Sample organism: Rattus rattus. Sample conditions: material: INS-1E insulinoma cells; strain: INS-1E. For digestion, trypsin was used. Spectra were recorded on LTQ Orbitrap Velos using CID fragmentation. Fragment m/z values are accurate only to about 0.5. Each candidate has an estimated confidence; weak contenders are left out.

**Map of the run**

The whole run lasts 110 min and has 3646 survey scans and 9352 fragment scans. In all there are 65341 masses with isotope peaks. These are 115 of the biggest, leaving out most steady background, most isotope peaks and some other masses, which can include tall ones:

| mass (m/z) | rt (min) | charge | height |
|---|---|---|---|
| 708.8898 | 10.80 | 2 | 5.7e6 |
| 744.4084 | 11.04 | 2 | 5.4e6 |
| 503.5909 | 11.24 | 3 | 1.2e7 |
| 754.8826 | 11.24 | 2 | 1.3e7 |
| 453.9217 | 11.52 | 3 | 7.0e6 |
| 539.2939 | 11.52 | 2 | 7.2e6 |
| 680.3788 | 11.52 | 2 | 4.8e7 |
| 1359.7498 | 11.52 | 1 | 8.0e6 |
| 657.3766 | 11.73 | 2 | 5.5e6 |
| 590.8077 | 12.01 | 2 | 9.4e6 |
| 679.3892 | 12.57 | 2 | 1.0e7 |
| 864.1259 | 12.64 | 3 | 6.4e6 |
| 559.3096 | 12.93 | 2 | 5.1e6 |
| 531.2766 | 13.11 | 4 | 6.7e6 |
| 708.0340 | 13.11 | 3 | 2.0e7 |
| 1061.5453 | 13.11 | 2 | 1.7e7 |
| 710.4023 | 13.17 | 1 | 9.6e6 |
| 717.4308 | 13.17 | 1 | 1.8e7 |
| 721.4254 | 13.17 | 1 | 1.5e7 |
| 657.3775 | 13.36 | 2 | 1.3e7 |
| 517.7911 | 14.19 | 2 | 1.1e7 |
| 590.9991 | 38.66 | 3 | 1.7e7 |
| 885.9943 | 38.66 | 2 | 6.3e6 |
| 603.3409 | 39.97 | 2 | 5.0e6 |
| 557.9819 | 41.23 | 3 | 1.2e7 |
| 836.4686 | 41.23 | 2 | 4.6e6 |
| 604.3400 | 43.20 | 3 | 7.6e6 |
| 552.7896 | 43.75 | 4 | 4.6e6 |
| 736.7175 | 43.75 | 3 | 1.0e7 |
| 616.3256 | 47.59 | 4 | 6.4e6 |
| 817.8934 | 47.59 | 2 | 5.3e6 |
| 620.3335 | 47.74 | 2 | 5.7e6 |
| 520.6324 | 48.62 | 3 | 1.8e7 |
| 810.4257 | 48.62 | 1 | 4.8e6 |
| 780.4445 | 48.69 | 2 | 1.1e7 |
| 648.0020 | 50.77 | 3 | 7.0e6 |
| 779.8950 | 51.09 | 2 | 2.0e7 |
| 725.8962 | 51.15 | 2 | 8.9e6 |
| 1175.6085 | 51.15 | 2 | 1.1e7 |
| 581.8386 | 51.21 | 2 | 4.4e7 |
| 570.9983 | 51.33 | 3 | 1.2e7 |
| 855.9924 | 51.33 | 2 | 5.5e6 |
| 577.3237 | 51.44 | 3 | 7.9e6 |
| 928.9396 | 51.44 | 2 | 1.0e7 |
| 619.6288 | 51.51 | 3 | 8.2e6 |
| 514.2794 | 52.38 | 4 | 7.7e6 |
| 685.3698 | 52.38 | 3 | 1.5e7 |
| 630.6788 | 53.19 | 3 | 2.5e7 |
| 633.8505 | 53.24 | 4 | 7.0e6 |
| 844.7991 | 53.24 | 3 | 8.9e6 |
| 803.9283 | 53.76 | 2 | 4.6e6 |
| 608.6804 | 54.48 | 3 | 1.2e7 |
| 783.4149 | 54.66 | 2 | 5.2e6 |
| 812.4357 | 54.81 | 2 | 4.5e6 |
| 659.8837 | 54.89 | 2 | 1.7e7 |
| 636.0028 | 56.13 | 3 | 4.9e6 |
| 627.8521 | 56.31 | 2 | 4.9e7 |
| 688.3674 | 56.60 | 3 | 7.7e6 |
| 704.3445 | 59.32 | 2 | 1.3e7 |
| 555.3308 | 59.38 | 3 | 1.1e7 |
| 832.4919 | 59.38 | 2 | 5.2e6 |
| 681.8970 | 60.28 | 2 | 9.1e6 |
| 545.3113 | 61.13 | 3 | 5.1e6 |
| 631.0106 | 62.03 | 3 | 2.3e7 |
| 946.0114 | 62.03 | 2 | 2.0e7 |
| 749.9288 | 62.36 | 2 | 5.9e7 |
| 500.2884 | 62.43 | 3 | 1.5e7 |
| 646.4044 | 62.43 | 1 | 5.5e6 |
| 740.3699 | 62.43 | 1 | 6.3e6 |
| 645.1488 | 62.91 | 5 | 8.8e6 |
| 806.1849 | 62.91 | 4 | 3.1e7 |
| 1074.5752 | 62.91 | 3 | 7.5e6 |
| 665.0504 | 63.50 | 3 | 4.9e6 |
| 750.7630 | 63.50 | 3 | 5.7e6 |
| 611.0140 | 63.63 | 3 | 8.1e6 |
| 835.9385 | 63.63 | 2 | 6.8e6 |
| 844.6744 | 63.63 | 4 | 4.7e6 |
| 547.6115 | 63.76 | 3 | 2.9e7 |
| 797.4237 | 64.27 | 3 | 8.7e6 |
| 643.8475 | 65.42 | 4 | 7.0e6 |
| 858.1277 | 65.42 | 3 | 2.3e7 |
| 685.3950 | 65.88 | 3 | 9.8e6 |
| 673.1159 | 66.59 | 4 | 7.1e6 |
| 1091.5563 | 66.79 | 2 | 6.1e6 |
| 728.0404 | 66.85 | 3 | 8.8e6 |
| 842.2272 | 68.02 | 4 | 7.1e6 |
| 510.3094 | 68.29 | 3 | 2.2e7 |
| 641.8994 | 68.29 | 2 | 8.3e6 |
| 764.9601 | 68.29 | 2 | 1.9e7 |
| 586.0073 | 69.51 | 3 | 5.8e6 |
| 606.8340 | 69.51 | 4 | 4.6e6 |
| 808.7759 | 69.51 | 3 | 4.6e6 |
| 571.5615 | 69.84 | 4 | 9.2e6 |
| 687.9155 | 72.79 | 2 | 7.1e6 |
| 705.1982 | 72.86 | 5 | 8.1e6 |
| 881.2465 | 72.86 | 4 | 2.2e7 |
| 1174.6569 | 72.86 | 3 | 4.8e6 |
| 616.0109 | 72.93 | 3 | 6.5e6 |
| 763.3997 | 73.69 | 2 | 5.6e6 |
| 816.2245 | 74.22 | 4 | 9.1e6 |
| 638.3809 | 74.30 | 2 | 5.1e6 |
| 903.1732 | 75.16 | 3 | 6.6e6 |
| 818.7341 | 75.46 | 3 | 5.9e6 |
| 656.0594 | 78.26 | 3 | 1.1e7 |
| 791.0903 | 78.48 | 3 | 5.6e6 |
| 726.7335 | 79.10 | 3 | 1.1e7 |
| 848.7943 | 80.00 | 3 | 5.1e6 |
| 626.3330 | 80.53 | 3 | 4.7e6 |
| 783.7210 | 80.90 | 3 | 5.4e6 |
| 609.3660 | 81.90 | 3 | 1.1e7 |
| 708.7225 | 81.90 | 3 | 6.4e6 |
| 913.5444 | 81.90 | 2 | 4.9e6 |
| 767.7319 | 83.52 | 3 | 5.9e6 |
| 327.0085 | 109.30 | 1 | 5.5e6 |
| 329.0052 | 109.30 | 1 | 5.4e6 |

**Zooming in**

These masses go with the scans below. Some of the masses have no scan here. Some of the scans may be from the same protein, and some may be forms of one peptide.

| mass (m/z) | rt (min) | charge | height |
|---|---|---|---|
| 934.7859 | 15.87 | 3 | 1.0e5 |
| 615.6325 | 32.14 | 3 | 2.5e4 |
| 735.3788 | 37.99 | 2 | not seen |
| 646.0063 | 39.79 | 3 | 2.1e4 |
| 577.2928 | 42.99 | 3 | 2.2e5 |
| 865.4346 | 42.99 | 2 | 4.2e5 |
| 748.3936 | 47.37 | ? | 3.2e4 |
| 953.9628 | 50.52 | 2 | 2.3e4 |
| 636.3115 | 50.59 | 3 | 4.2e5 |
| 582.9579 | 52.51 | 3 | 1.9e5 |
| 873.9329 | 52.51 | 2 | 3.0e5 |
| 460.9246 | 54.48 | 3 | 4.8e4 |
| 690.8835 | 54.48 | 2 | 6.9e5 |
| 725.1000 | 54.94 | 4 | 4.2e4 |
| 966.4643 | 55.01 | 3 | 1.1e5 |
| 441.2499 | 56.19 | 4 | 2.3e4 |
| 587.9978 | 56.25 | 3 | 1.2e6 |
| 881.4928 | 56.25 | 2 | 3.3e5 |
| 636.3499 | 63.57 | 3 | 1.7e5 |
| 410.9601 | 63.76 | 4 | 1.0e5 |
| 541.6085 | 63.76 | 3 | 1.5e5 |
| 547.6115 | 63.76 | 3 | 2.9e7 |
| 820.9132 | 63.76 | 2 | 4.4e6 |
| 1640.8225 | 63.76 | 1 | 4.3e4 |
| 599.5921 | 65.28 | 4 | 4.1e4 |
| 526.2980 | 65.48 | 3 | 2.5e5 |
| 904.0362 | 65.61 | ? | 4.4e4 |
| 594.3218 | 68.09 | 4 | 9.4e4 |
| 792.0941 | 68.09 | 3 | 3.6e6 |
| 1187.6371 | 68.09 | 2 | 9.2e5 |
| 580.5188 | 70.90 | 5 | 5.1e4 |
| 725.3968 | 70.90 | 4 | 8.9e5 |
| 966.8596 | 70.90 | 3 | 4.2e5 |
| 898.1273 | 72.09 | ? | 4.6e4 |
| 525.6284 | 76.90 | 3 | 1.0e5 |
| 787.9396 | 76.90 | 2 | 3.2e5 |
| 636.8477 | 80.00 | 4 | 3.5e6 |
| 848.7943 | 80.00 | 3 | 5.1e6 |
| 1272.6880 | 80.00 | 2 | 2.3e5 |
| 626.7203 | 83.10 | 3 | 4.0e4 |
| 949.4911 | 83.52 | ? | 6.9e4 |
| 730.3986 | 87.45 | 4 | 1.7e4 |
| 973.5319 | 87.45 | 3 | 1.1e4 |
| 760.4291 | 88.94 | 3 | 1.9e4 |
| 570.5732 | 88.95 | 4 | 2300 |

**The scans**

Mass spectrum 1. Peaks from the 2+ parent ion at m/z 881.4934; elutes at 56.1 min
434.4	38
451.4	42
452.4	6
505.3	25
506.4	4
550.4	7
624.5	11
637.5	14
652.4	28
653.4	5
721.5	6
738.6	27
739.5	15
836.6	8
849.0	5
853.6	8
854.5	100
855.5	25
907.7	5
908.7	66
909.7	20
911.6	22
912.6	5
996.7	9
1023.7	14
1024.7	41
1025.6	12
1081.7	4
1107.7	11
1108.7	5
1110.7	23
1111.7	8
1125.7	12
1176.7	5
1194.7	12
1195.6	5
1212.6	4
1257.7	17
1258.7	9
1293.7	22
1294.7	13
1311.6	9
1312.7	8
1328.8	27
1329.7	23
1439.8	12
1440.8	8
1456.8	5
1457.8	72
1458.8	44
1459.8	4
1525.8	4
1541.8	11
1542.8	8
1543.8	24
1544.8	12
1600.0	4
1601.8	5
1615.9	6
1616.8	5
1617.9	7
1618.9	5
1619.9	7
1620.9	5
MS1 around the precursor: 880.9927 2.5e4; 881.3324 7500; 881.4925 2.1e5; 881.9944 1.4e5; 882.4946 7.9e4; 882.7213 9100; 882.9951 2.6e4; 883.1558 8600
Annotated peaks:
- y1, 451.4
- y2, 550.4
- y3, 637.5
- y4, 738.6
- y6, 908.7
- y7, 1023.7
- y8, 1110.7
- y9, 1257.7
- y10, 1328.8
- b1, 434.4
- b2, 505.3
- b3, 652.4
- b4, 739.5
- b5, 854.5
- b6, 911.6
- b7, 1024.7
- b8, 1125.7
- b9, 1212.6
- b10, 1311.6
- b5-H2O, 836.6
- b8-H2O, 1107.7
- b9-H2O, 1194.7
- b10-H2O, 1293.7
- a3, 624.5
- y1 isotope, 452.4
- b2 isotope, 506.4
- b3 isotope, 653.4
- b5 isotope, 855.5
- y6 isotope, 909.7
- b6 isotope, 912.6
- b7 isotope, 1025.6
- b8-H2O isotope, 1108.7
- y8 isotope, 1111.7
- b9-H2O isotope, 1195.6
- y9 isotope, 1258.7
- b10-H2O isotope, 1294.7
- b10 isotope, 1312.7
- y10 isotope, 1329.7
Best candidate: [iTRAQ8plex]-EAFSDGITSVK[iTRAQ8plex] - confident
Protein: Asparagine synthetase [glutamine-hydrolyzing] (Asns, P49088, Rattus norvegicus)

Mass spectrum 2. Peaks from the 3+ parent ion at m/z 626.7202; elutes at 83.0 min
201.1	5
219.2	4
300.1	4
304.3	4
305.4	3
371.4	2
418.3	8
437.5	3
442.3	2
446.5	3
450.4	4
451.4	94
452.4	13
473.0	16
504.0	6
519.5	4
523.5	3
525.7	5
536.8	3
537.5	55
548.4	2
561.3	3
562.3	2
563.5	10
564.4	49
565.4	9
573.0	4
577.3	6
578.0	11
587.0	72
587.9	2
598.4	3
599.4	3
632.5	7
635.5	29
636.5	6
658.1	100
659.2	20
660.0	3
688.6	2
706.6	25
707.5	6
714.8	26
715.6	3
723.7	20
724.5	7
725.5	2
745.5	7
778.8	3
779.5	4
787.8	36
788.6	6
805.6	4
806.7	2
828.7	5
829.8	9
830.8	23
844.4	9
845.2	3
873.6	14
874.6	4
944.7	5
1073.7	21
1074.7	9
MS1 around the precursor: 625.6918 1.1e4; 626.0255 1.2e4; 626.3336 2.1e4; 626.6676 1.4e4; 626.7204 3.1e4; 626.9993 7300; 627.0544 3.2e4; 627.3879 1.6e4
Annotated peaks:
- y1, 451.4
- y2, 564.4
- y3, 635.5
- y4, 706.6
- y5, 805.6
- b1, 418.3
- b3, 632.5
- b4, 745.5
- b5, 873.6
- b6, 944.7
- b6²⁺, 473.0
- b7, 1073.7
- b7²⁺, 537.5
- b8²⁺, 587.0
- b10²⁺, 658.1
- b11²⁺, 714.8
- b8-H2O²⁺, 578.0
- y1 isotope, 452.4
- y2 isotope, 565.4
- y3 isotope, 636.5
- y4 isotope, 707.5
- y5 isotope, 806.7
- b5 isotope, 874.6
- b7 isotope, 1074.7
Best candidate: [iTRAQ8plex]-IDVLQAEVAALK[iTRAQ8plex] - confident
Protein: Rab-3A-interacting protein (Rab3ip, Q62739, Rattus norvegicus)

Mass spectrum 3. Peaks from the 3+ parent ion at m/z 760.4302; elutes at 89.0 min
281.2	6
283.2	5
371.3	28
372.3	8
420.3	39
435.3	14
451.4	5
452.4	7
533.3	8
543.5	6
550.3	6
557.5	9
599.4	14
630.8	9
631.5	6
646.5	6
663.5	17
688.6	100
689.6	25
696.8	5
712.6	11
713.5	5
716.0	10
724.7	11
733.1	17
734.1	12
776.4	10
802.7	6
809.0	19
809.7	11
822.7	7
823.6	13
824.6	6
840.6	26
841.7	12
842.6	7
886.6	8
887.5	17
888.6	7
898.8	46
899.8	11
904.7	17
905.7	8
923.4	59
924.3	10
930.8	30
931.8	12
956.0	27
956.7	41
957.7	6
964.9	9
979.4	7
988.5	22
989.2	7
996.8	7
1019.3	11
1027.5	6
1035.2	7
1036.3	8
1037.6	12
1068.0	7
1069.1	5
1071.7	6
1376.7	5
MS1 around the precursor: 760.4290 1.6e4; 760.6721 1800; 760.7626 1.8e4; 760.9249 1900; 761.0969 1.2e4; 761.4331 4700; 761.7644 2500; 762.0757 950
Annotated peaks:
- y3, 435.3
- y4, 550.3
- y5, 663.5
- y6, 776.4
- y7, 904.7
- y11, 1376.7
- y15²⁺, 930.8
- b1, 420.3
- b3, 646.5
- b4, 802.7
- b5²⁺, 452.4
- b7²⁺, 557.5
- b9²⁺, 688.6
- b13²⁺, 923.4
- b14²⁺, 996.8
- y7-NH3, 887.5
- y7-NH3 isotope, 888.6
- y7 isotope, 905.7
Best candidate: [iTRAQ8plex]-DLLRTPLFDQIIDM[Oxidation]LR - confident
Protein: Delta-1-pyrroline-5-carboxylate synthase (Aldh18a1, A0A8I6AAN3, Rattus norvegicus)

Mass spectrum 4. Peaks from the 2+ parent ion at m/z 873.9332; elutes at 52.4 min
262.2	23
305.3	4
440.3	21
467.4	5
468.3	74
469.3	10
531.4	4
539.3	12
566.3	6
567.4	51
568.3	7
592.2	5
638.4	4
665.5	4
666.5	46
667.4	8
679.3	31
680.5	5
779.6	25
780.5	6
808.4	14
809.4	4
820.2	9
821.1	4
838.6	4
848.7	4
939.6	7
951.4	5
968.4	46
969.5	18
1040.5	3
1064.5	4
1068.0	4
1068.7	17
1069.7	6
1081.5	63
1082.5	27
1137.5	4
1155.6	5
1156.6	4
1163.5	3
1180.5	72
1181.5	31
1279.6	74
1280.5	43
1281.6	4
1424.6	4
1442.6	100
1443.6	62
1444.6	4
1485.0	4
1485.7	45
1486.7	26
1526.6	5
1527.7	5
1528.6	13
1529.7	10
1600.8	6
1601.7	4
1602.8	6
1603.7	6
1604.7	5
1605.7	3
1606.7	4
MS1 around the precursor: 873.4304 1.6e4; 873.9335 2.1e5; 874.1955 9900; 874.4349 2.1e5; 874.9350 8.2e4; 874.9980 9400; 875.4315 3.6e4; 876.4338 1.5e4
Annotated peaks:
- y2, 262.2
- y5, 592.2
- y6, 679.3
- y7, 808.4
- y8, 968.4
- y9, 1081.5
- y10, 1180.5
- y11, 1279.6
- b1, 468.3
- b2, 567.4
- b3, 666.5
- b4, 779.6
- b5, 939.6
- b6, 1068.7
- b7, 1155.6
- b10, 1485.7
- y8-NH3, 951.4
- y9-NH3, 1064.5
- y10-NH3, 1163.5
- b7-H2O, 1137.5
- a1, 440.3
- a2, 539.3
- a3, 638.4
- a6, 1040.5
- b1 isotope, 469.3
- b2 isotope, 568.3
- b3 isotope, 667.4
- y6 isotope, 680.5
- b4 isotope, 780.5
- y7 isotope, 809.4
- y8 isotope, 969.5
- b6 isotope, 1069.7
- y9 isotope, 1082.5
- b7 isotope, 1156.6
- y10 isotope, 1181.5
- y11 isotope, 1280.5
- b10 isotope, 1486.7
Best candidate: [iTRAQ8plex]-YVVLC[Carbamidomethyl]ESSQDSR - confident
Protein: TBC1 domain family member 15 (Tbc1d15, A6IGK4, Rattus norvegicus)

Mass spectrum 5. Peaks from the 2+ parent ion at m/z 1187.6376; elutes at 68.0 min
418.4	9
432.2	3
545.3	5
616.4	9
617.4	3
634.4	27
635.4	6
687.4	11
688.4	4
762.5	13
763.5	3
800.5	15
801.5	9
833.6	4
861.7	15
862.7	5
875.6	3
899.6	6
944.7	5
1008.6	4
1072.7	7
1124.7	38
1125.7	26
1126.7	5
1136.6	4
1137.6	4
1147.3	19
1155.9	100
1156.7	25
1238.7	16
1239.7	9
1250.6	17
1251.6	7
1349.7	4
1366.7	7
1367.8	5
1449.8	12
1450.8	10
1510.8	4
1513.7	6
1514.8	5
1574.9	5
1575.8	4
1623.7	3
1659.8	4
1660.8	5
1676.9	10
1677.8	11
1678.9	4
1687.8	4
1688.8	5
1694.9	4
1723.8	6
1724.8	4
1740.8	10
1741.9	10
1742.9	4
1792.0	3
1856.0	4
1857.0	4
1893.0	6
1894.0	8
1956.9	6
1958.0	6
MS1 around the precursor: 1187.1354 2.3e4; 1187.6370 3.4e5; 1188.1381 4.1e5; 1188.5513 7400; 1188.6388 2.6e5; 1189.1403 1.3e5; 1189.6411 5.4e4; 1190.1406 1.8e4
Annotated peaks:
- y3, 432.2
- y4, 545.3
- y6, 687.4
- y7, 800.5
- y8, 899.6
- y10, 1124.7
- y11, 1238.7
- y12, 1366.7
- y13, 1513.7
- y16, 1856.0
- y17, 1956.9
- b1, 418.4
- b3, 634.4
- b4, 762.5
- b5, 861.7
- b6, 1008.6
- b7, 1136.6
- b8, 1250.6
- b11, 1574.9
- b12, 1687.8
- y12-NH3, 1349.7
- y15-NH3, 1723.8
- a5, 833.6
- y5 or b3-H2O, 616.4
- y15 or b13-H2O, 1740.8
- b3 isotope, 635.4
- y6 isotope, 688.4
- b4 isotope, 763.5
- y7 isotope, 801.5
- b5 isotope, 862.7
- y10 isotope, 1125.7
- b7 isotope, 1137.6
- y11 isotope, 1239.7
- b8 isotope, 1251.6
- y12 isotope, 1367.8
- y13 isotope, 1514.8
- b11 isotope, 1575.8
- b12 isotope, 1688.8
- y15-NH3 isotope, 1724.8
- y16 isotope, 1857.0
- y17 isotope, 1958.0
Best candidate: [iTRAQ8plex]-LTDQVM[Oxidation]QNPQVLAALQER - confident
Protein: Nucleosome assembly protein 1-like 4 (Nap1l4, Q5U2Z3, Rattus norvegicus)

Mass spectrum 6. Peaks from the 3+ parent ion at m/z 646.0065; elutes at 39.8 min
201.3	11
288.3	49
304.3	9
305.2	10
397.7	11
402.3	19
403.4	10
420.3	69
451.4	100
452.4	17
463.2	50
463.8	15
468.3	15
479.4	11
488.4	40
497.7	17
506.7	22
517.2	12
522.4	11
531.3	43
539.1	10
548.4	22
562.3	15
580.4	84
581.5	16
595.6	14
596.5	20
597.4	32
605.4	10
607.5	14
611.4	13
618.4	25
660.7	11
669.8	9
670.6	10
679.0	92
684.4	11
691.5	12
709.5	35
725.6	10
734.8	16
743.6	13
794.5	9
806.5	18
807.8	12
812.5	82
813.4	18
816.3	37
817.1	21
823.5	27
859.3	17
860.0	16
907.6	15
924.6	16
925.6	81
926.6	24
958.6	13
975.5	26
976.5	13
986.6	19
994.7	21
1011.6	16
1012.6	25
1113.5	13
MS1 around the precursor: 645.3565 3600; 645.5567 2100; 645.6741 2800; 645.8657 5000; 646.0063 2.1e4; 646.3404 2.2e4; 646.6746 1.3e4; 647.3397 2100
Annotated peaks:
- y1, 451.4
- y2, 580.4
- y3, 709.5
- y4, 823.5
- y5, 924.6
- y6, 1011.6
- y9²⁺, 670.6
- b1, 468.3
- b2, 597.4
- b3, 684.4
- b4, 812.5
- b5, 925.6
- b6, 1012.6
- b9²⁺, 679.0
- b10²⁺, 743.6
- b4-H2O, 794.5
- b7-H2O²⁺, 548.4
- b8-H2O²⁺, 605.4
- y5²⁺ or b5²⁺, 463.2
- y6²⁺ or b6²⁺, 506.7
- b5-H2O or y5-NH3, 907.6
- y1 isotope, 452.4
- y2 isotope, 581.5
- b4 isotope, 813.4
- b5 isotope, 926.6
Best candidate: [iTRAQ8plex]-YESQLSTNEEK[iTRAQ8plex] - confident
Protein: Zinc transporter ZIP6 (Slc39a6, Q4V887, Rattus norvegicus)

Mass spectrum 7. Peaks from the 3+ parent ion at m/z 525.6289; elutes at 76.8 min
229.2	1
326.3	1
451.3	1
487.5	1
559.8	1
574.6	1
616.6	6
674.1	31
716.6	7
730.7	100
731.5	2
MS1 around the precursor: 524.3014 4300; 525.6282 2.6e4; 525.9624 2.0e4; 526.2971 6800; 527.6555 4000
Annotated peaks:
- b8²⁺, 616.6
- b9²⁺, 674.1
- b10²⁺, 730.7
Best candidate: [iTRAQ8plex]-LYAEHSLLDLP - probable
Protein: Ceramide-1-phosphate transfer protein (Cptp, Q5XIS2, Rattus norvegicus)

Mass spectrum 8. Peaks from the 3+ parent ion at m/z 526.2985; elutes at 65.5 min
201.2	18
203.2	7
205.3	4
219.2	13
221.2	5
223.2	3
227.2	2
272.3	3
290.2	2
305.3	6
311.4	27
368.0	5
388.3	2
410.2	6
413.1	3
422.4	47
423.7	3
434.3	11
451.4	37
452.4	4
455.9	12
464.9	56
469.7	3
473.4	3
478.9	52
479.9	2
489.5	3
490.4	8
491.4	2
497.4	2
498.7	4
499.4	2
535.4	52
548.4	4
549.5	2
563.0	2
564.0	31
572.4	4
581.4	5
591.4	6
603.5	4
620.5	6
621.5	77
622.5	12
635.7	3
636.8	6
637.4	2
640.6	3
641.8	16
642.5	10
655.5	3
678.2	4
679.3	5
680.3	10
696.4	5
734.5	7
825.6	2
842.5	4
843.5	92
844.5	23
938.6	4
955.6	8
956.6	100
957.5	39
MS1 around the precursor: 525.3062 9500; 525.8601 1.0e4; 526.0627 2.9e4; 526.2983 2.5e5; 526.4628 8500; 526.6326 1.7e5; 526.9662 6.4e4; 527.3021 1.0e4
Annotated peaks:
- y1, 451.4
- y3, 621.5
- y3²⁺, 311.4
- y4, 734.5
- y4²⁺, 368.0
- y7²⁺, 572.4
- b1, 434.3
- b2, 581.4
- b3, 696.4
- b4, 843.5
- b4²⁺, 422.4
- b5, 956.6
- b5²⁺, 478.9
- b6²⁺, 535.4
- b7²⁺, 564.0
- y3-H2O, 603.5
- y1 isotope, 452.4
- y3 isotope, 622.5
- b4 isotope, 844.5
- b5 isotope, 957.5
Best candidate: [iTRAQ8plex]-EFDM[Oxidation]ILGK[iTRAQ8plex] - confident
Protein: Nuclear pore complex protein Nup93 (Nup93, Q66HC5, Rattus norvegicus)

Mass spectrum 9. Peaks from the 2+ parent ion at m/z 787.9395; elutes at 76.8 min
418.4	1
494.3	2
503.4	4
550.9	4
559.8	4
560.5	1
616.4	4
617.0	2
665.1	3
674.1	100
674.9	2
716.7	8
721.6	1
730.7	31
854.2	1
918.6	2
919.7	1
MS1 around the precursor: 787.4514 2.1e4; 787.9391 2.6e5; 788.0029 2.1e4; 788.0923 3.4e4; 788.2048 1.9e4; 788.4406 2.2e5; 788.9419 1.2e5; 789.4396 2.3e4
Same neutral mass as scan 7, at another charge and at about the same time. The peaks in common include that scan's b8²⁺, b9²⁺ and b10²⁺.
Annotated peaks:
- b6²⁺, 503.4
- b7²⁺, 559.8
- b8²⁺, 616.4
- b9²⁺, 674.1
- b10²⁺, 730.7
- b7-H2O²⁺, 550.9
Best candidate: [iTRAQ8plex]-LYAEHSLLDLP - confident
Protein: Ceramide-1-phosphate transfer protein (Cptp, Q5XIS2, Rattus norvegicus)

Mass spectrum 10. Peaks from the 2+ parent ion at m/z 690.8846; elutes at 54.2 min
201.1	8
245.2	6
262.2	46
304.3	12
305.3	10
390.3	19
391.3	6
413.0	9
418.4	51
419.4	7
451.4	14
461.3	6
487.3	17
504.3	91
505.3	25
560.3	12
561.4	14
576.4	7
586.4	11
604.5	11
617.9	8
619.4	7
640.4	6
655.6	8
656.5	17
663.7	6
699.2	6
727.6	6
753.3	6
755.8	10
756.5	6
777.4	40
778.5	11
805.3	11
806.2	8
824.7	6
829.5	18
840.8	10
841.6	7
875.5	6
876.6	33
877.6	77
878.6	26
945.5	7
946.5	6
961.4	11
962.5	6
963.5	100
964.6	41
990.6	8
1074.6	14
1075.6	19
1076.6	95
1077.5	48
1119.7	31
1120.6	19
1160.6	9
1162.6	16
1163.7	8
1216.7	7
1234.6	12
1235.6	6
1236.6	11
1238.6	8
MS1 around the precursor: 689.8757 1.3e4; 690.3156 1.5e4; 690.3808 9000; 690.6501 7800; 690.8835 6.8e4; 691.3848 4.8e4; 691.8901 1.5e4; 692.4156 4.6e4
Annotated peaks:
- y2, 262.2
- y4, 504.3
- y5, 619.4
- y7, 777.4
- y8, 876.6
- y9, 963.5
- b1, 418.4
- b3, 604.5
- b6, 877.6
- b7, 990.6
- b8, 1119.7
- y2-NH3, 245.2
- y9-H2O, 945.5
- b3-H2O, 586.4
- a1, 390.3
- a3, 576.4
- b2-H2O or y4-NH3, 487.3
- b1 isotope, 419.4
- y7 isotope, 778.5
- b6 isotope, 878.6
- y9 isotope, 964.6
- b8 isotope, 1120.6
Best candidate: [iTRAQ8plex]-LSVSADLESR - confident
Protein: ATP-binding cassette sub-family F member 3 (Abcf3, Q66H39, Rattus norvegicus)

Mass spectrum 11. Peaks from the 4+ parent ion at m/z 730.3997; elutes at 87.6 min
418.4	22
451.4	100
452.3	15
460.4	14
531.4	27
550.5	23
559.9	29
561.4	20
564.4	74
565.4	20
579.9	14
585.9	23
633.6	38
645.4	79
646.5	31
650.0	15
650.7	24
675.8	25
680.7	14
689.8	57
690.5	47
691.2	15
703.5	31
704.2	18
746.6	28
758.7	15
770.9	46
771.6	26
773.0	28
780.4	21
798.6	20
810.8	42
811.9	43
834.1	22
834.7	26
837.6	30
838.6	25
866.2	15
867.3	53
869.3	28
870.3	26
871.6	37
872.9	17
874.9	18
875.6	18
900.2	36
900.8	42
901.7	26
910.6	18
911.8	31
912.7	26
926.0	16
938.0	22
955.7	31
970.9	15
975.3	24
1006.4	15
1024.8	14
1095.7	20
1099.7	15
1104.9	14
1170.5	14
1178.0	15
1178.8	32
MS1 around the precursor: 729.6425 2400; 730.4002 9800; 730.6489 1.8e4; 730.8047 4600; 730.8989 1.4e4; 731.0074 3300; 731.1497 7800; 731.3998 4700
Annotated peaks:
- y1, 451.4
- y2, 564.4
- y4, 798.6
- y11²⁺, 837.6
- b2, 561.4
- b17²⁺, 1178.0
- y1 isotope, 452.3
- y2 isotope, 565.4
Best candidate: [iTRAQ8plex]-QQQQSALRVM[Oxidation]QRNC[Carbamidomethyl]AAYLK[iTRAQ8plex] picked at isotope +1 - confident
Protein: Myosin heavy chain 14 (Myh14, A0A8I6A9A3, Rattus norvegicus)

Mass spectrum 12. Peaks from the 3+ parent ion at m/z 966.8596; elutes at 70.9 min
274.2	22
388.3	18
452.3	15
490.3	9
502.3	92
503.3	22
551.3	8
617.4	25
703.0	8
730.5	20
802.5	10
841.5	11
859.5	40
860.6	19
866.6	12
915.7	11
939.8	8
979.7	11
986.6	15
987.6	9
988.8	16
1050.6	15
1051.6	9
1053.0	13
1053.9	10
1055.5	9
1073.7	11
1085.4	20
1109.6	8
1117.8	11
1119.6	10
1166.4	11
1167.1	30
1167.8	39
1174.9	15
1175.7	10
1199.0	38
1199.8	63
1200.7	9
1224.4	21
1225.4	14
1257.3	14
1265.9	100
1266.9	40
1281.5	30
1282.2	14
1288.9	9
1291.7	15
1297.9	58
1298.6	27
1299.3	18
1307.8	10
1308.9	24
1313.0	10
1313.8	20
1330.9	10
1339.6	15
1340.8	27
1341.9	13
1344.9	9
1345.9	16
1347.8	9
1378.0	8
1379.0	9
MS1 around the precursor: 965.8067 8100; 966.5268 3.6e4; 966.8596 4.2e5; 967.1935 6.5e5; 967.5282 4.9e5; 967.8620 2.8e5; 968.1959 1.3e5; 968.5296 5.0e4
Annotated peaks:
- y2, 274.2
- y4, 502.3
- y5, 617.4
- y6, 730.5
- y7, 859.5
- y8, 1291.7
- y9²⁺, 703.0
- y17²⁺, 1117.8
- y18²⁺, 1174.9
- y19²⁺, 1224.4
- b1, 452.3
- b2, 551.3
- b5, 866.6
- b6, 979.7
- b7, 1050.6
- b14²⁺, 1085.4
- b16²⁺, 1199.0
- y7-H2O, 841.5
- b8-H2O, 1119.6
- y4 isotope, 503.3
- y7 isotope, 860.6
- b7 isotope, 1051.6
Best candidate: [iTRAQ8plex]-M[Oxidation]VNSNLASVEELK[iTRAQ8plex]EIDVEVR - confident
Protein: Pyruvate dehydrogenase E1 component subunit alpha, somatic form, mitochondrial (Pdha1, P26284, Rattus norvegicus)

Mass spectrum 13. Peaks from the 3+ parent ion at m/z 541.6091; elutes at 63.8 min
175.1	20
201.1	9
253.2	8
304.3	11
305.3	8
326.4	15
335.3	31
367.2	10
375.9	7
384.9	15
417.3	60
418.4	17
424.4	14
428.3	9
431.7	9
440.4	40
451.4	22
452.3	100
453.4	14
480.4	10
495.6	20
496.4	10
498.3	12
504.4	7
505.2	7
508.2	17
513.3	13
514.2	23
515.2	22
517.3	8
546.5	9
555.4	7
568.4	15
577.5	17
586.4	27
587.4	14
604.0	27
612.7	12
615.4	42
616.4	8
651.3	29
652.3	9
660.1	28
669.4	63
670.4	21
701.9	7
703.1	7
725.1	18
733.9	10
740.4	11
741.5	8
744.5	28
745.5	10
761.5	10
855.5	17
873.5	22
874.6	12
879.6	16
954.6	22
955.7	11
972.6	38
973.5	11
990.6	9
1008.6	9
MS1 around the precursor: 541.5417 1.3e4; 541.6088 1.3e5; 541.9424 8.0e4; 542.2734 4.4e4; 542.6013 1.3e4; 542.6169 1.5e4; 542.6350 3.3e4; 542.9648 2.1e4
Annotated peaks:
- y1, 175.1
- y2, 304.3
- y3, 417.3
- y5, 669.4
- y5²⁺, 335.3
- y6²⁺, 384.9
- y7, 879.6
- y7²⁺, 440.4
- y8, 1008.6
- y8²⁺, 505.2
- y9²⁺, 586.4
- b1, 452.3
- b2, 615.4
- b3, 744.5
- b4, 855.5
- b5, 954.6
- b6²⁺, 546.5
- b7²⁺, 604.0
- b9²⁺, 725.1
- y6-H2O²⁺, 375.9
- a1, 424.4
- y3 isotope, 418.4
- b1 isotope, 453.4
- b2 isotope, 616.4
- y5 isotope, 670.4
- b3 isotope, 745.5
- b5 isotope, 955.7
Best candidate: [iTRAQ8plex]-FYEE[Dehydrated]VHDLER - likely; else [iTRAQ8plex]-FYEEVHD[Dehydrated]LER - unlikely
The site of the modification is ambiguous.
Protein: Nucleosome assembly protein 1-like 4 (Nap1l4, Q5U2Z3, Rattus norvegicus) (or a close relative)

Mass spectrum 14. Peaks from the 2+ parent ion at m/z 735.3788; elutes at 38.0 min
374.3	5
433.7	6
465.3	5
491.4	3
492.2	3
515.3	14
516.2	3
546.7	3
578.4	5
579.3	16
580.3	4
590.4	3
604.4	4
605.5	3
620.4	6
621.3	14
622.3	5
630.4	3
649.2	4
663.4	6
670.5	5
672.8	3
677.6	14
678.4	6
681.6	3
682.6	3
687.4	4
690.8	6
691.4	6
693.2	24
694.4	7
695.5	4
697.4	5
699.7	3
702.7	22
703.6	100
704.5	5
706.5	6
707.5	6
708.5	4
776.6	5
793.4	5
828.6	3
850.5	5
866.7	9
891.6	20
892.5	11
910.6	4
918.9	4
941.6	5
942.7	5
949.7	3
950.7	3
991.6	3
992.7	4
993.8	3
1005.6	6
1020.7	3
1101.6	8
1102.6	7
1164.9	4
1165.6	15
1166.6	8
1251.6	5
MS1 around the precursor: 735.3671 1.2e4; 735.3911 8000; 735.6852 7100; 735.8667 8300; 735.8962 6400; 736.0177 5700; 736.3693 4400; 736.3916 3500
Annotated peaks:
- y4, 579.3
- y6, 793.4
- y7, 892.5
- y8, 1005.6
- b1, 465.3
- b2, 578.4
- b3, 677.6
- b4, 776.6
- b5, 891.6
- b6, 1020.7
- y4 isotope, 580.3
- b3 isotope, 678.4
Best candidate: [iTRAQ8plex]-C[Carbamidomethyl]LVVDEM[Oxidation]QR - possible
Protein: E1A-binding protein p400 (Ep400, A0A0G2JU09, Rattus norvegicus), if the peptide is right

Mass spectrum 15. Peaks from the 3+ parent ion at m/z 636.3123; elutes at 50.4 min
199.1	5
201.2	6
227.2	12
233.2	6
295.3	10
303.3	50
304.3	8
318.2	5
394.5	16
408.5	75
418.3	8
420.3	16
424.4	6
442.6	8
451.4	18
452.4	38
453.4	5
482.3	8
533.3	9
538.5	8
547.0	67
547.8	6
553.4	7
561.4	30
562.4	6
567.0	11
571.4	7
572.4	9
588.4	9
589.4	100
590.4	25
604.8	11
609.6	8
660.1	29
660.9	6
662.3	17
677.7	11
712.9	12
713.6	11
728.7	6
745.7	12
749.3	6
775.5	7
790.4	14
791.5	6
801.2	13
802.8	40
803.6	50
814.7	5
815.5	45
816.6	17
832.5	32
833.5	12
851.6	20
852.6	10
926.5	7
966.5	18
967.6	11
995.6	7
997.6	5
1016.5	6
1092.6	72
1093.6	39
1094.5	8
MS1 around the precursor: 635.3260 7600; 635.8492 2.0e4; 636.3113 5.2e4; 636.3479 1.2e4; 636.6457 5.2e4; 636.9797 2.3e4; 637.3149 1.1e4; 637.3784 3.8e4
Annotated peaks:
- y2, 303.3
- y3, 418.3
- y4, 533.3
- y5, 662.3
- y6, 775.5
- y7, 832.5
- y8, 995.6
- y9, 1092.6
- y9²⁺, 547.0
- y11²⁺, 660.1
- y12²⁺, 728.7
- b1, 452.4
- b2, 589.4
- b2²⁺, 295.3
- b4, 815.5
- b4²⁺, 408.5
- b6²⁺, 538.5
- b7²⁺, 567.0
- b10²⁺, 745.7
- b11²⁺, 802.8
- b2-H2O, 571.4
- a1, 424.4
- a2, 561.4
- b1 isotope, 453.4
- b2 isotope, 590.4
- b4 isotope, 816.6
- y7 isotope, 833.5
- y9 isotope, 1093.6
Best candidate: [iTRAQ8plex]-FHPEPYGLEDDQR - confident
Protein: Catenin delta 1 (Ctnnd1, A0ABK0LIE1, Rattus norvegicus)

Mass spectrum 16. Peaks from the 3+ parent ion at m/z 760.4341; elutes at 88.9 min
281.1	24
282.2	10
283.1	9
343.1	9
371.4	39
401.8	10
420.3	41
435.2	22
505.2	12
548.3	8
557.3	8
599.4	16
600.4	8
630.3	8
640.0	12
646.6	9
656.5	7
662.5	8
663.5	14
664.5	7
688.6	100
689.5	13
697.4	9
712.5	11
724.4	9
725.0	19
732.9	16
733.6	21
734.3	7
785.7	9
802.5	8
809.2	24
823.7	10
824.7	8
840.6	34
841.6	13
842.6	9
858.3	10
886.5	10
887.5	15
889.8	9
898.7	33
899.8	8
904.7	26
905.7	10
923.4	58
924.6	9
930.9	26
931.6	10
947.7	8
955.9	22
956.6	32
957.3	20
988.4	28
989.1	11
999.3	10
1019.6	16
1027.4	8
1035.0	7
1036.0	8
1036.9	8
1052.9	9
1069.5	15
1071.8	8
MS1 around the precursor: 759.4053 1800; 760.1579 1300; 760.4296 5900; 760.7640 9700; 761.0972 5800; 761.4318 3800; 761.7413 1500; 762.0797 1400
The same precursor as scan 3 and at about the same time. The peaks in common include scan 3's b4, b7²⁺, b9²⁺, b13²⁺, y3, y5, y7 and y15²⁺.
Annotated peaks:
- y3, 435.2
- y5, 663.5
- y7, 904.7
- y8, 1019.6
- y15²⁺, 930.9
- b1, 420.3
- b4, 802.5
- b4²⁺, 401.8
- b7²⁺, 557.3
- b9²⁺, 688.6
- b13²⁺, 923.4
- y7-NH3, 887.5
- y5 isotope, 664.5
- y7 isotope, 905.7
Best candidate: [iTRAQ8plex]-DLLRTPLFDQIIDM[Oxidation]LR - probable
Protein: Delta-1-pyrroline-5-carboxylate synthase (Aldh18a1, A0A8I6AAN3, Rattus norvegicus)

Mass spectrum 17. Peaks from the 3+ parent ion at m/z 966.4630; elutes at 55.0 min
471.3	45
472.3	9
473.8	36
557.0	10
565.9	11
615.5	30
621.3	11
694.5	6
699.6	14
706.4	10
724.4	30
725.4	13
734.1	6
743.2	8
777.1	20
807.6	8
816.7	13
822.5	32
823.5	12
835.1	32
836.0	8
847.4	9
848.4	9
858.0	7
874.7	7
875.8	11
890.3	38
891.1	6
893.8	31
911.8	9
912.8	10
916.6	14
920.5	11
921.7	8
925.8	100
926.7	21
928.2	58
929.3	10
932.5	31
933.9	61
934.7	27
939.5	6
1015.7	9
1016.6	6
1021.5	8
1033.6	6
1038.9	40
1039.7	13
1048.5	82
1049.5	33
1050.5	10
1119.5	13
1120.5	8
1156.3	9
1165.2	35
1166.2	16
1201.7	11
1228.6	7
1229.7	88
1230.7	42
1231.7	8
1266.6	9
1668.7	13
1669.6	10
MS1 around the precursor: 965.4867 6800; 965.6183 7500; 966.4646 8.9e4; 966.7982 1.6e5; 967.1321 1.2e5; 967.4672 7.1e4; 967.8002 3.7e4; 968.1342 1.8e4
Annotated peaks:
- y5, 471.3
- y8, 822.5
- y10, 1048.5
- y11, 1119.5
- y12, 1266.6
- y16, 1668.7
- y16²⁺, 835.1
- b6²⁺, 473.8
- b7, 1033.6
- b8²⁺, 565.9
- b9, 1229.7
- b9²⁺, 615.5
- b11²⁺, 699.6
- b12²⁺, 743.2
- b13²⁺, 816.7
- b14²⁺, 890.3
- b15²⁺, 925.8
- b17²⁺, 1038.9
- y6-NH3, 621.3
- y8-H3PO4, 724.4
- y11-H3PO4, 1021.5
- b12-H2O²⁺, 734.1
- b13-H2O²⁺, 807.6
- b15-H2O²⁺, 916.6
- b20-H3PO4²⁺, 1165.2
- a9, 1201.7
- prec-H3PO4³⁺, 933.9
- y5 isotope, 472.3
- y8 isotope, 823.5
- y10 isotope, 1049.5
- y11 isotope, 1120.5
- b9 isotope, 1230.7
- y16 isotope, 1669.6
Best candidate: [iTRAQ8plex]-SRSPVDSPVPASM[Oxidation]FAPEPSS[Phospho]PGAAR - probable; else [iTRAQ8plex]-SRSPVDSPVPASM[Oxidation]FAPEPS[Phospho]SPGAAR - unlikely
The site of the modification is ambiguous.
Protein: GTP-binding protein 1 (Gtpbp1, D2XV59, Rattus norvegicus)

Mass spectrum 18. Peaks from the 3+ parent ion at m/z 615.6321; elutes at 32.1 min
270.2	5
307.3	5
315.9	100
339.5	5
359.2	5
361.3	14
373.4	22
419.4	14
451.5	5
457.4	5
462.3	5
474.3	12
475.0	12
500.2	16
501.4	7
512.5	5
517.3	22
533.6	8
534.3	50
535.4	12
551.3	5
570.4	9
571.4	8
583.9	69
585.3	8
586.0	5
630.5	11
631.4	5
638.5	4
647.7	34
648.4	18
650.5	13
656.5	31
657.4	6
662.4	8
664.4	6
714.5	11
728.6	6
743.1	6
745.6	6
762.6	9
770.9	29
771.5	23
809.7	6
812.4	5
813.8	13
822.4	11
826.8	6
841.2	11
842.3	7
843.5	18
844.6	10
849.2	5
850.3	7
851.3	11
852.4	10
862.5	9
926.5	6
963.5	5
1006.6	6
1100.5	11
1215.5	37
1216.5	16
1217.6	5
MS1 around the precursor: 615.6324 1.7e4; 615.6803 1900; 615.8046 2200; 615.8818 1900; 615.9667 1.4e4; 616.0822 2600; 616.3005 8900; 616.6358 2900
Annotated peaks:
- y3, 361.3
- y4, 517.3
- y5, 630.5
- y5²⁺, 315.9
- y6, 745.6
- y6²⁺, 373.4
- y8²⁺, 512.5
- y10²⁺, 656.5
- b1, 419.4
- b2, 534.3
- b3, 662.4
- b4, 822.4
- b6, 1100.5
- b7, 1215.5
- y7-NH3, 843.5
- b2 isotope, 535.4
- y5 isotope, 631.4
- y7-NH3 isotope, 844.6
- b7 isotope, 1216.5
Best candidate: [iTRAQ8plex]-NDQC[Carbamidomethyl]YDDIRVSR - confident
Protein: Coronin (Coro1c, A6J220, Rattus norvegicus)

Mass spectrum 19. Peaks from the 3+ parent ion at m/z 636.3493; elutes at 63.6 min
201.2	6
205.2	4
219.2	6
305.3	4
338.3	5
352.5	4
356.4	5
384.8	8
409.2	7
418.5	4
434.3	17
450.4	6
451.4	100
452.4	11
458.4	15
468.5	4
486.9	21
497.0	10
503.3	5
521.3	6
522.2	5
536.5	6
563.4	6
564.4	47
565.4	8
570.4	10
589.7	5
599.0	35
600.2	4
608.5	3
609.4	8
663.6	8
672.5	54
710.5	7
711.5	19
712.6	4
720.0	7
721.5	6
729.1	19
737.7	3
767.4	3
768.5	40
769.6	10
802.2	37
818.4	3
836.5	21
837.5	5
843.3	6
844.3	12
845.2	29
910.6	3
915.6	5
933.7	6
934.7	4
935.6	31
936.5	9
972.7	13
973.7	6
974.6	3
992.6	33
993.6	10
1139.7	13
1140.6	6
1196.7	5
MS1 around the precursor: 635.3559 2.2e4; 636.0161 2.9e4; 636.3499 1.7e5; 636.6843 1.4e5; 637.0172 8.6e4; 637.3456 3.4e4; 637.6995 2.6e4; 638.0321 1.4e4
Annotated peaks:
- y1, 451.4
- y2, 564.4
- y3, 711.5
- y3²⁺, 356.4
- y4, 768.5
- y4²⁺, 384.8
- y5, 915.6
- y5²⁺, 458.4
- y6, 972.7
- y6²⁺, 486.9
- y7²⁺, 536.5
- b1, 434.3
- b2, 521.3
- b4, 721.5
- b5, 836.5
- b6, 935.6
- b6²⁺, 468.5
- b7, 992.6
- b7²⁺, 497.0
- b8, 1139.7
- b8²⁺, 570.4
- b9, 1196.7
- b9²⁺, 599.0
- b10²⁺, 672.5
- b11²⁺, 729.1
- b2-H2O, 503.3
- b5-H2O, 818.4
- b10-H2O²⁺, 663.6
- b11-H2O²⁺, 720.0
- y1 isotope, 452.4
- y2 isotope, 565.4
- y3 isotope, 712.6
- y4 isotope, 769.6
- b5 isotope, 837.5
- b6 isotope, 936.5
- y6 isotope, 973.7
- b7 isotope, 993.6
- b8 isotope, 1140.6
Best candidate: [iTRAQ8plex]-ESISDVGFGM[Oxidation]LK[iTRAQ8plex] - confident
Protein: Alkyldihydroxyacetonephosphate synthase, peroxisomal (Agps, Q9EQR2, Rattus norvegicus)

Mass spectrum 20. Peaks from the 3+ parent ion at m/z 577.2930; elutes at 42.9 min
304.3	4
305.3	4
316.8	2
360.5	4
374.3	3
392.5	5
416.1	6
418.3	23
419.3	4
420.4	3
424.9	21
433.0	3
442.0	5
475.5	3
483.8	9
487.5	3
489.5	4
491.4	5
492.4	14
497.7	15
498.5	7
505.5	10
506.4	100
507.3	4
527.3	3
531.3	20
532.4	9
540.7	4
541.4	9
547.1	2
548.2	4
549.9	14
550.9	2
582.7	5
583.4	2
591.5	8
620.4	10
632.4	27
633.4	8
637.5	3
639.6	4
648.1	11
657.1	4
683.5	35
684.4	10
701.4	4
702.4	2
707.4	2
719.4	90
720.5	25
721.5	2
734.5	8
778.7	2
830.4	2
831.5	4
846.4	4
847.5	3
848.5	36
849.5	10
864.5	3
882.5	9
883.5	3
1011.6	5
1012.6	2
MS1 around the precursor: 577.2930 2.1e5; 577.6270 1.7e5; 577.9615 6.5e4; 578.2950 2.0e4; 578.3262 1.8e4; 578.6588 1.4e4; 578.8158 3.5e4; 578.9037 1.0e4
Annotated peaks:
- y2, 304.3
- y3, 418.3
- y4, 531.3
- y5, 632.4
- y5²⁺, 316.8
- y6, 719.4
- y7, 882.5
- b1, 392.5
- b2, 505.5
- b3, 620.4
- b4, 734.5
- b5, 848.5
- b5²⁺, 424.9
- b6, 1011.6
- b6²⁺, 506.4
- b7²⁺, 549.9
- y6-H2O, 701.4
- y7-H2O, 864.5
- b2-H2O, 487.5
- b5-NH3, 831.5
- b9-H2O²⁺, 648.1
- y3 isotope, 419.3
- y4 isotope, 532.4
- y5 isotope, 633.4
- y6 isotope, 720.5
- b5 isotope, 849.5
- y7 isotope, 883.5
- b6 isotope, 1012.6
Best candidate: [iTRAQ8plex]-SLDNNYSTLNER - confident
Protein: Catenin delta 1 (Ctnnd1, A0ABK0LIE1, Rattus norvegicus)

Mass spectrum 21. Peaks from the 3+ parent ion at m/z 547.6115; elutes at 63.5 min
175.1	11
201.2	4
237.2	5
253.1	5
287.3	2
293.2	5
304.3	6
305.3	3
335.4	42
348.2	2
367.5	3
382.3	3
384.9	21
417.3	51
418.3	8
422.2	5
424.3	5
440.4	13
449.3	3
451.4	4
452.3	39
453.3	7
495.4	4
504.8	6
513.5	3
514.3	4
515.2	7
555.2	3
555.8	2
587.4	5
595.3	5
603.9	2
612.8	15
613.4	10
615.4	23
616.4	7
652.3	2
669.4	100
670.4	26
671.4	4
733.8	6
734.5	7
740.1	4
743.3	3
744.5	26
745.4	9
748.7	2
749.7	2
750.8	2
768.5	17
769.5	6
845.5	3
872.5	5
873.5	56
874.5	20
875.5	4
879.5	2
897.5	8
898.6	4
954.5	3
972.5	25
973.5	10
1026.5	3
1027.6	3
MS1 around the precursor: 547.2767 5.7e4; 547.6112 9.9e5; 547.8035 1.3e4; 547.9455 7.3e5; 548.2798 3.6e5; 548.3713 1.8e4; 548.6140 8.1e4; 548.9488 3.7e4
Annotated peaks:
- y1, 175.1
- y2, 304.3
- y3, 417.3
- y5²⁺, 335.4
- y6, 768.5
- y6²⁺, 384.9
- y7, 897.5
- y7²⁺, 449.3
- y8, 1026.5
- y9²⁺, 595.3
- b1, 452.3
- b2, 615.4
- b3, 744.5
- b4, 873.5
- b5, 972.5
- b7²⁺, 612.8
- y7-H2O, 879.5
- y7-H2O²⁺, 440.4
- b5-H2O, 954.5
- a1, 424.3
- a2, 587.4
- a4, 845.5
- y5 or b8²⁺, 669.4
- y3 isotope, 418.3
- b1 isotope, 453.3
- b2 isotope, 616.4
- b3 isotope, 745.4
- y6 isotope, 769.5
- b4 isotope, 874.5
- y7 isotope, 898.6
- b5 isotope, 973.5
- y8 isotope, 1027.6
Best candidate: [iTRAQ8plex]-FYEEVHDLER - confident
Protein: Nucleosome assembly protein 1-like 4 (Nap1l4, Q5U2Z3, Rattus norvegicus) (or a close relative)

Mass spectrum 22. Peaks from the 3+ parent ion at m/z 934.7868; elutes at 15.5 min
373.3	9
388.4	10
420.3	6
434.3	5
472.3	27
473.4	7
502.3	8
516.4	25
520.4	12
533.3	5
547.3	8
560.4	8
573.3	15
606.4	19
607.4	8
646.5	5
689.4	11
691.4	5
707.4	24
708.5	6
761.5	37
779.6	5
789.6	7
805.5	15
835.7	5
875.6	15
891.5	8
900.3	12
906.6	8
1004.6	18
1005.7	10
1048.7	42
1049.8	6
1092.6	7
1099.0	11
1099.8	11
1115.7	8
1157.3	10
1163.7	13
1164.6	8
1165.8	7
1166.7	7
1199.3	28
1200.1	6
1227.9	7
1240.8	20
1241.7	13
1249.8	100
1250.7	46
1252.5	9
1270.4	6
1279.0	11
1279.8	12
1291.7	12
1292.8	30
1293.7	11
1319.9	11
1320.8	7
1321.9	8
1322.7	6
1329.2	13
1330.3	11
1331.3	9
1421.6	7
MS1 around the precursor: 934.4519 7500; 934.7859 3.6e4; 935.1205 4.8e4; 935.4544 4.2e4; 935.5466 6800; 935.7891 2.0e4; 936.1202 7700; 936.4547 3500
Annotated peaks:
- y4, 472.3
- y5, 573.3
- y6, 1005.7
- y7, 1092.6
- y9²⁺, 691.4
- y12²⁺, 900.3
- y15²⁺, 1048.7
- y16²⁺, 1099.0
- y17²⁺, 1163.7
- y18²⁺, 1199.3
- b3, 606.4
- b4, 707.4
- b6, 875.6
- b7, 1004.6
- b8, 1164.6
- b10, 1421.6
- b14²⁺, 1115.7
- b4-H2O, 689.4
- b17-H2O²⁺, 1270.4
- y11³⁺ or y7²⁺, 547.3
- y4 isotope, 473.4
- b3 isotope, 607.4
- b4 isotope, 708.5
Best candidate: [iTRAQ8plex]-TAETPAEC[Carbamidomethyl]QEEC[Carbamidomethyl]SK[iTRAQ8plex]TPEAR - confident
Protein: Tankyrase 1 binding protein 1 (Tnks1bp1, D3ZF26, Rattus norvegicus)

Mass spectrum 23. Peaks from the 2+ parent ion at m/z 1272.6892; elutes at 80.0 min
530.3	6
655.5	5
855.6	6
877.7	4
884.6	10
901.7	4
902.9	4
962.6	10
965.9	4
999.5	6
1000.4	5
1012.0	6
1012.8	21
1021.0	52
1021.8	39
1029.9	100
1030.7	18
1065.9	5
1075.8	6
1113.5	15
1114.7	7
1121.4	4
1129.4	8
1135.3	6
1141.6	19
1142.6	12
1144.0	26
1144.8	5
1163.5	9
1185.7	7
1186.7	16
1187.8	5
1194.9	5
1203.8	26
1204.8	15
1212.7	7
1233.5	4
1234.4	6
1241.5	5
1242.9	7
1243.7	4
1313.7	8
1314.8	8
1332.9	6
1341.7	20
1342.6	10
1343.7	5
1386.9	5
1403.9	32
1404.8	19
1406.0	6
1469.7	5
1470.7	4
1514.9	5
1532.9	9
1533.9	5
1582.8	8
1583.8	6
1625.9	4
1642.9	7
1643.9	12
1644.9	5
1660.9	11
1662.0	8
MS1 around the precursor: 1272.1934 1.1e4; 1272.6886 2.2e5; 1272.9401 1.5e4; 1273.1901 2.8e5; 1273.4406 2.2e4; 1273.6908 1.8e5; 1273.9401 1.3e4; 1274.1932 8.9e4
Annotated peaks:
- y4, 530.3
- y5, 962.6
- y6, 1075.8
- y7, 1203.8
- y8, 1332.9
- y9, 1403.9
- y10, 1532.9
- y11, 1660.9
- y13²⁺, 965.9
- y14²⁺, 1029.9
- y16²⁺, 1144.0
- b7, 884.6
- b9, 1141.6
- b10, 1212.7
- b11, 1341.7
- b12, 1469.7
- b13, 1582.8
- y7-NH3, 1186.7
- y8-H2O, 1314.8
- y9-NH3, 1386.9
- y10-H2O, 1514.9
- y11-H2O, 1642.9
- y11-NH3, 1643.9
- a11, 1313.7
- b9 isotope, 1142.6
- y7-NH3 isotope, 1187.8
- y7 isotope, 1204.8
- b11 isotope, 1342.6
- y9 isotope, 1404.8
- b12 isotope, 1470.7
- y10 isotope, 1533.9
- b13 isotope, 1583.8
- y11-NH3 isotope, 1644.9
- y11 isotope, 1662.0
Best candidate: [Acetyl]-SELDQLRQEAEQLK[iTRAQ8plex]NQIR - confident
Protein: Guanine nucleotide-binding protein G(I)/G(S)/G(T) subunit beta-1 (Gnb1, P54311, Rattus norvegicus)

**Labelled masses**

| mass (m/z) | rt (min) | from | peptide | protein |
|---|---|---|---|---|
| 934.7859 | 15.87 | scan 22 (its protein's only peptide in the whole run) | [iTRAQ8plex]-TAETPAEC[Carbamidomethyl]QEEC[Carbamidomethyl]SK[iTRAQ8plex]TPEAR | Tnks1bp1 (rests on one peptide) |
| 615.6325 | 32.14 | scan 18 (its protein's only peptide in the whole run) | [iTRAQ8plex]-NDQC[Carbamidomethyl]YDDIRVSR | Coro1c (rests on one peptide) |
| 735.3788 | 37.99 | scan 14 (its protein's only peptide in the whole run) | [iTRAQ8plex]-C[Carbamidomethyl]LVVDEM[Oxidation]QR (uncertain) | Ep400, if the peptide is right (rests on one peptide) |
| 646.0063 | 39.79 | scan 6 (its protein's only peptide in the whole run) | [iTRAQ8plex]-YESQLSTNEEK[iTRAQ8plex] | Slc39a6 (rests on one peptide) |
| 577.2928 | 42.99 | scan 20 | [iTRAQ8plex]-SLDNNYSTLNER | Ctnnd1 |
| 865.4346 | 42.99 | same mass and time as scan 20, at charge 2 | [iTRAQ8plex]-SLDNNYSTLNER | Ctnnd1 |
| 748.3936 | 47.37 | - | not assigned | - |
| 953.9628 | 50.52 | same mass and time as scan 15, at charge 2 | [iTRAQ8plex]-FHPEPYGLEDDQR | Ctnnd1 |
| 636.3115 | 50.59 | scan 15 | [iTRAQ8plex]-FHPEPYGLEDDQR | Ctnnd1 |
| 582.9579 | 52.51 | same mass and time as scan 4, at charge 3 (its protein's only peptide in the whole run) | [iTRAQ8plex]-YVVLC[Carbamidomethyl]ESSQDSR | Tbc1d15 (rests on one peptide) |
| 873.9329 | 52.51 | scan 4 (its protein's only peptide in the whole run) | [iTRAQ8plex]-YVVLC[Carbamidomethyl]ESSQDSR | Tbc1d15 (rests on one peptide) |
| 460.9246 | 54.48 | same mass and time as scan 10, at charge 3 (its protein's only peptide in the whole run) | [iTRAQ8plex]-LSVSADLESR | Abcf3 (rests on one peptide) |
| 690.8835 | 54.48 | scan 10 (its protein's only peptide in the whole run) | [iTRAQ8plex]-LSVSADLESR | Abcf3 (rests on one peptide) |
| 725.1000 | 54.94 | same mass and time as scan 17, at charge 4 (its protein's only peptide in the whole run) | [iTRAQ8plex]-SRSPVDSPVPASM[Oxidation]FAPEPSS[Phospho]PGAAR (site uncertain) | Gtpbp1 (rests on one peptide) |
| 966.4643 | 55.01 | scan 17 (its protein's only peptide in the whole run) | [iTRAQ8plex]-SRSPVDSPVPASM[Oxidation]FAPEPSS[Phospho]PGAAR (site uncertain) | Gtpbp1 (rests on one peptide) |
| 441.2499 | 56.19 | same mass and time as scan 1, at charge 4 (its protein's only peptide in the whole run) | [iTRAQ8plex]-EAFSDGITSVK[iTRAQ8plex] | Asns (rests on one peptide) |
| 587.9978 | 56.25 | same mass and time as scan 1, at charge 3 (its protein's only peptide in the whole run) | [iTRAQ8plex]-EAFSDGITSVK[iTRAQ8plex] | Asns (rests on one peptide) |
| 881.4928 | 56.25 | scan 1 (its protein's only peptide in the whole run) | [iTRAQ8plex]-EAFSDGITSVK[iTRAQ8plex] | Asns (rests on one peptide) |
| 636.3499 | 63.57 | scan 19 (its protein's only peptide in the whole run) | [iTRAQ8plex]-ESISDVGFGM[Oxidation]LK[iTRAQ8plex] | Agps (rests on one peptide) |
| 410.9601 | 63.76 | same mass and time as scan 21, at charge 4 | [iTRAQ8plex]-FYEEVHDLER | Nap1l4 (or a close relative) |
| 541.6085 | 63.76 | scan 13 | [iTRAQ8plex]-FYEE[Dehydrated]VHDLER (site uncertain) | Nap1l4 (or a close relative) |
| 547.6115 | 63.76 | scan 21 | [iTRAQ8plex]-FYEEVHDLER | Nap1l4 (or a close relative) |
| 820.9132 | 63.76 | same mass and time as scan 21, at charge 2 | [iTRAQ8plex]-FYEEVHDLER | Nap1l4 (or a close relative) |
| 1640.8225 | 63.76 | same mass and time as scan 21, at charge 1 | [iTRAQ8plex]-FYEEVHDLER | Nap1l4 (or a close relative) |
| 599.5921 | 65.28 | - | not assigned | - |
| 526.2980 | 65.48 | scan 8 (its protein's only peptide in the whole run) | [iTRAQ8plex]-EFDM[Oxidation]ILGK[iTRAQ8plex] | Nup93 (rests on one peptide) |
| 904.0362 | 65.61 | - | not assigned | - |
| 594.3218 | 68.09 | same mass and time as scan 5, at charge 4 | [iTRAQ8plex]-LTDQVM[Oxidation]QNPQVLAALQER | Nap1l4 |
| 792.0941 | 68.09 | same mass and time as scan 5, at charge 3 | [iTRAQ8plex]-LTDQVM[Oxidation]QNPQVLAALQER | Nap1l4 |
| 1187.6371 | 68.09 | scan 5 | [iTRAQ8plex]-LTDQVM[Oxidation]QNPQVLAALQER | Nap1l4 |
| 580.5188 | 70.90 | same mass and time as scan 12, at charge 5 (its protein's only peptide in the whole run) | [iTRAQ8plex]-M[Oxidation]VNSNLASVEELK[iTRAQ8plex]EIDVEVR | Pdha1 (rests on one peptide) |
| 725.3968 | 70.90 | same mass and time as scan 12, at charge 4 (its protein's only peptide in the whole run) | [iTRAQ8plex]-M[Oxidation]VNSNLASVEELK[iTRAQ8plex]EIDVEVR | Pdha1 (rests on one peptide) |
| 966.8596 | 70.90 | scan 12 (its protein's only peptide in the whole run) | [iTRAQ8plex]-M[Oxidation]VNSNLASVEELK[iTRAQ8plex]EIDVEVR | Pdha1 (rests on one peptide) |
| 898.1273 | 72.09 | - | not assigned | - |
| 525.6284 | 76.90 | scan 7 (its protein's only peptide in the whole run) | [iTRAQ8plex]-LYAEHSLLDLP | Cptp (rests on one peptide) |
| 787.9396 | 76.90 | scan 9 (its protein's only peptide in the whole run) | [iTRAQ8plex]-LYAEHSLLDLP | Cptp (rests on one peptide) |
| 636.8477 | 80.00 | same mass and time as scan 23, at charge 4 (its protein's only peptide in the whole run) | [Acetyl]-SELDQLRQEAEQLK[iTRAQ8plex]NQIR | Gnb1 (rests on one peptide) |
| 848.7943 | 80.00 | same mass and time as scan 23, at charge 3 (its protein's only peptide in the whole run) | [Acetyl]-SELDQLRQEAEQLK[iTRAQ8plex]NQIR | Gnb1 (rests on one peptide) |
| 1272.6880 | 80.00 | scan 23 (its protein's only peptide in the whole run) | [Acetyl]-SELDQLRQEAEQLK[iTRAQ8plex]NQIR | Gnb1 (rests on one peptide) |
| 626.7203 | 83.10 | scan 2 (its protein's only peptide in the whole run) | [iTRAQ8plex]-IDVLQAEVAALK[iTRAQ8plex] | Rab3ip (rests on one peptide) |
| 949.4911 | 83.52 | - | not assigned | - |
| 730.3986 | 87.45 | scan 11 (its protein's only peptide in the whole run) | [iTRAQ8plex]-QQQQSALRVM[Oxidation]QRNC[Carbamidomethyl]AAYLK[iTRAQ8plex] picked at isotope +1 | Myh14 (rests on one peptide) |
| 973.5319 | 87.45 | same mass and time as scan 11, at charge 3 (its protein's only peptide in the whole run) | [iTRAQ8plex]-QQQQSALRVM[Oxidation]QRNC[Carbamidomethyl]AAYLK[iTRAQ8plex] picked at isotope +1 | Myh14 (rests on one peptide) |
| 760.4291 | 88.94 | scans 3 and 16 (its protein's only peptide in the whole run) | [iTRAQ8plex]-DLLRTPLFDQIIDM[Oxidation]LR | Aldh18a1 (rests on one peptide) |
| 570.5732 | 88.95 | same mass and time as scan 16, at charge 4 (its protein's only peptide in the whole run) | [iTRAQ8plex]-DLLRTPLFDQIIDM[Oxidation]LR | Aldh18a1 (rests on one peptide) |

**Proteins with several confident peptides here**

- Scans 5, 13 and 21: 2 peptides of Nucleosome assembly protein 1-like 4 (Nap1l4, Q5U2Z3, Rattus norvegicus). These scans cover residues 27-44 and 84-93 of its 386 residues. 1 of the peptides could also come from a close relative.
- Scans 15 and 20: 2 peptides of Catenin delta 1 (Ctnnd1, A0ABK0LIE1, Rattus norvegicus). These scans cover residues 275-287 and 899-910 of its 967 residues.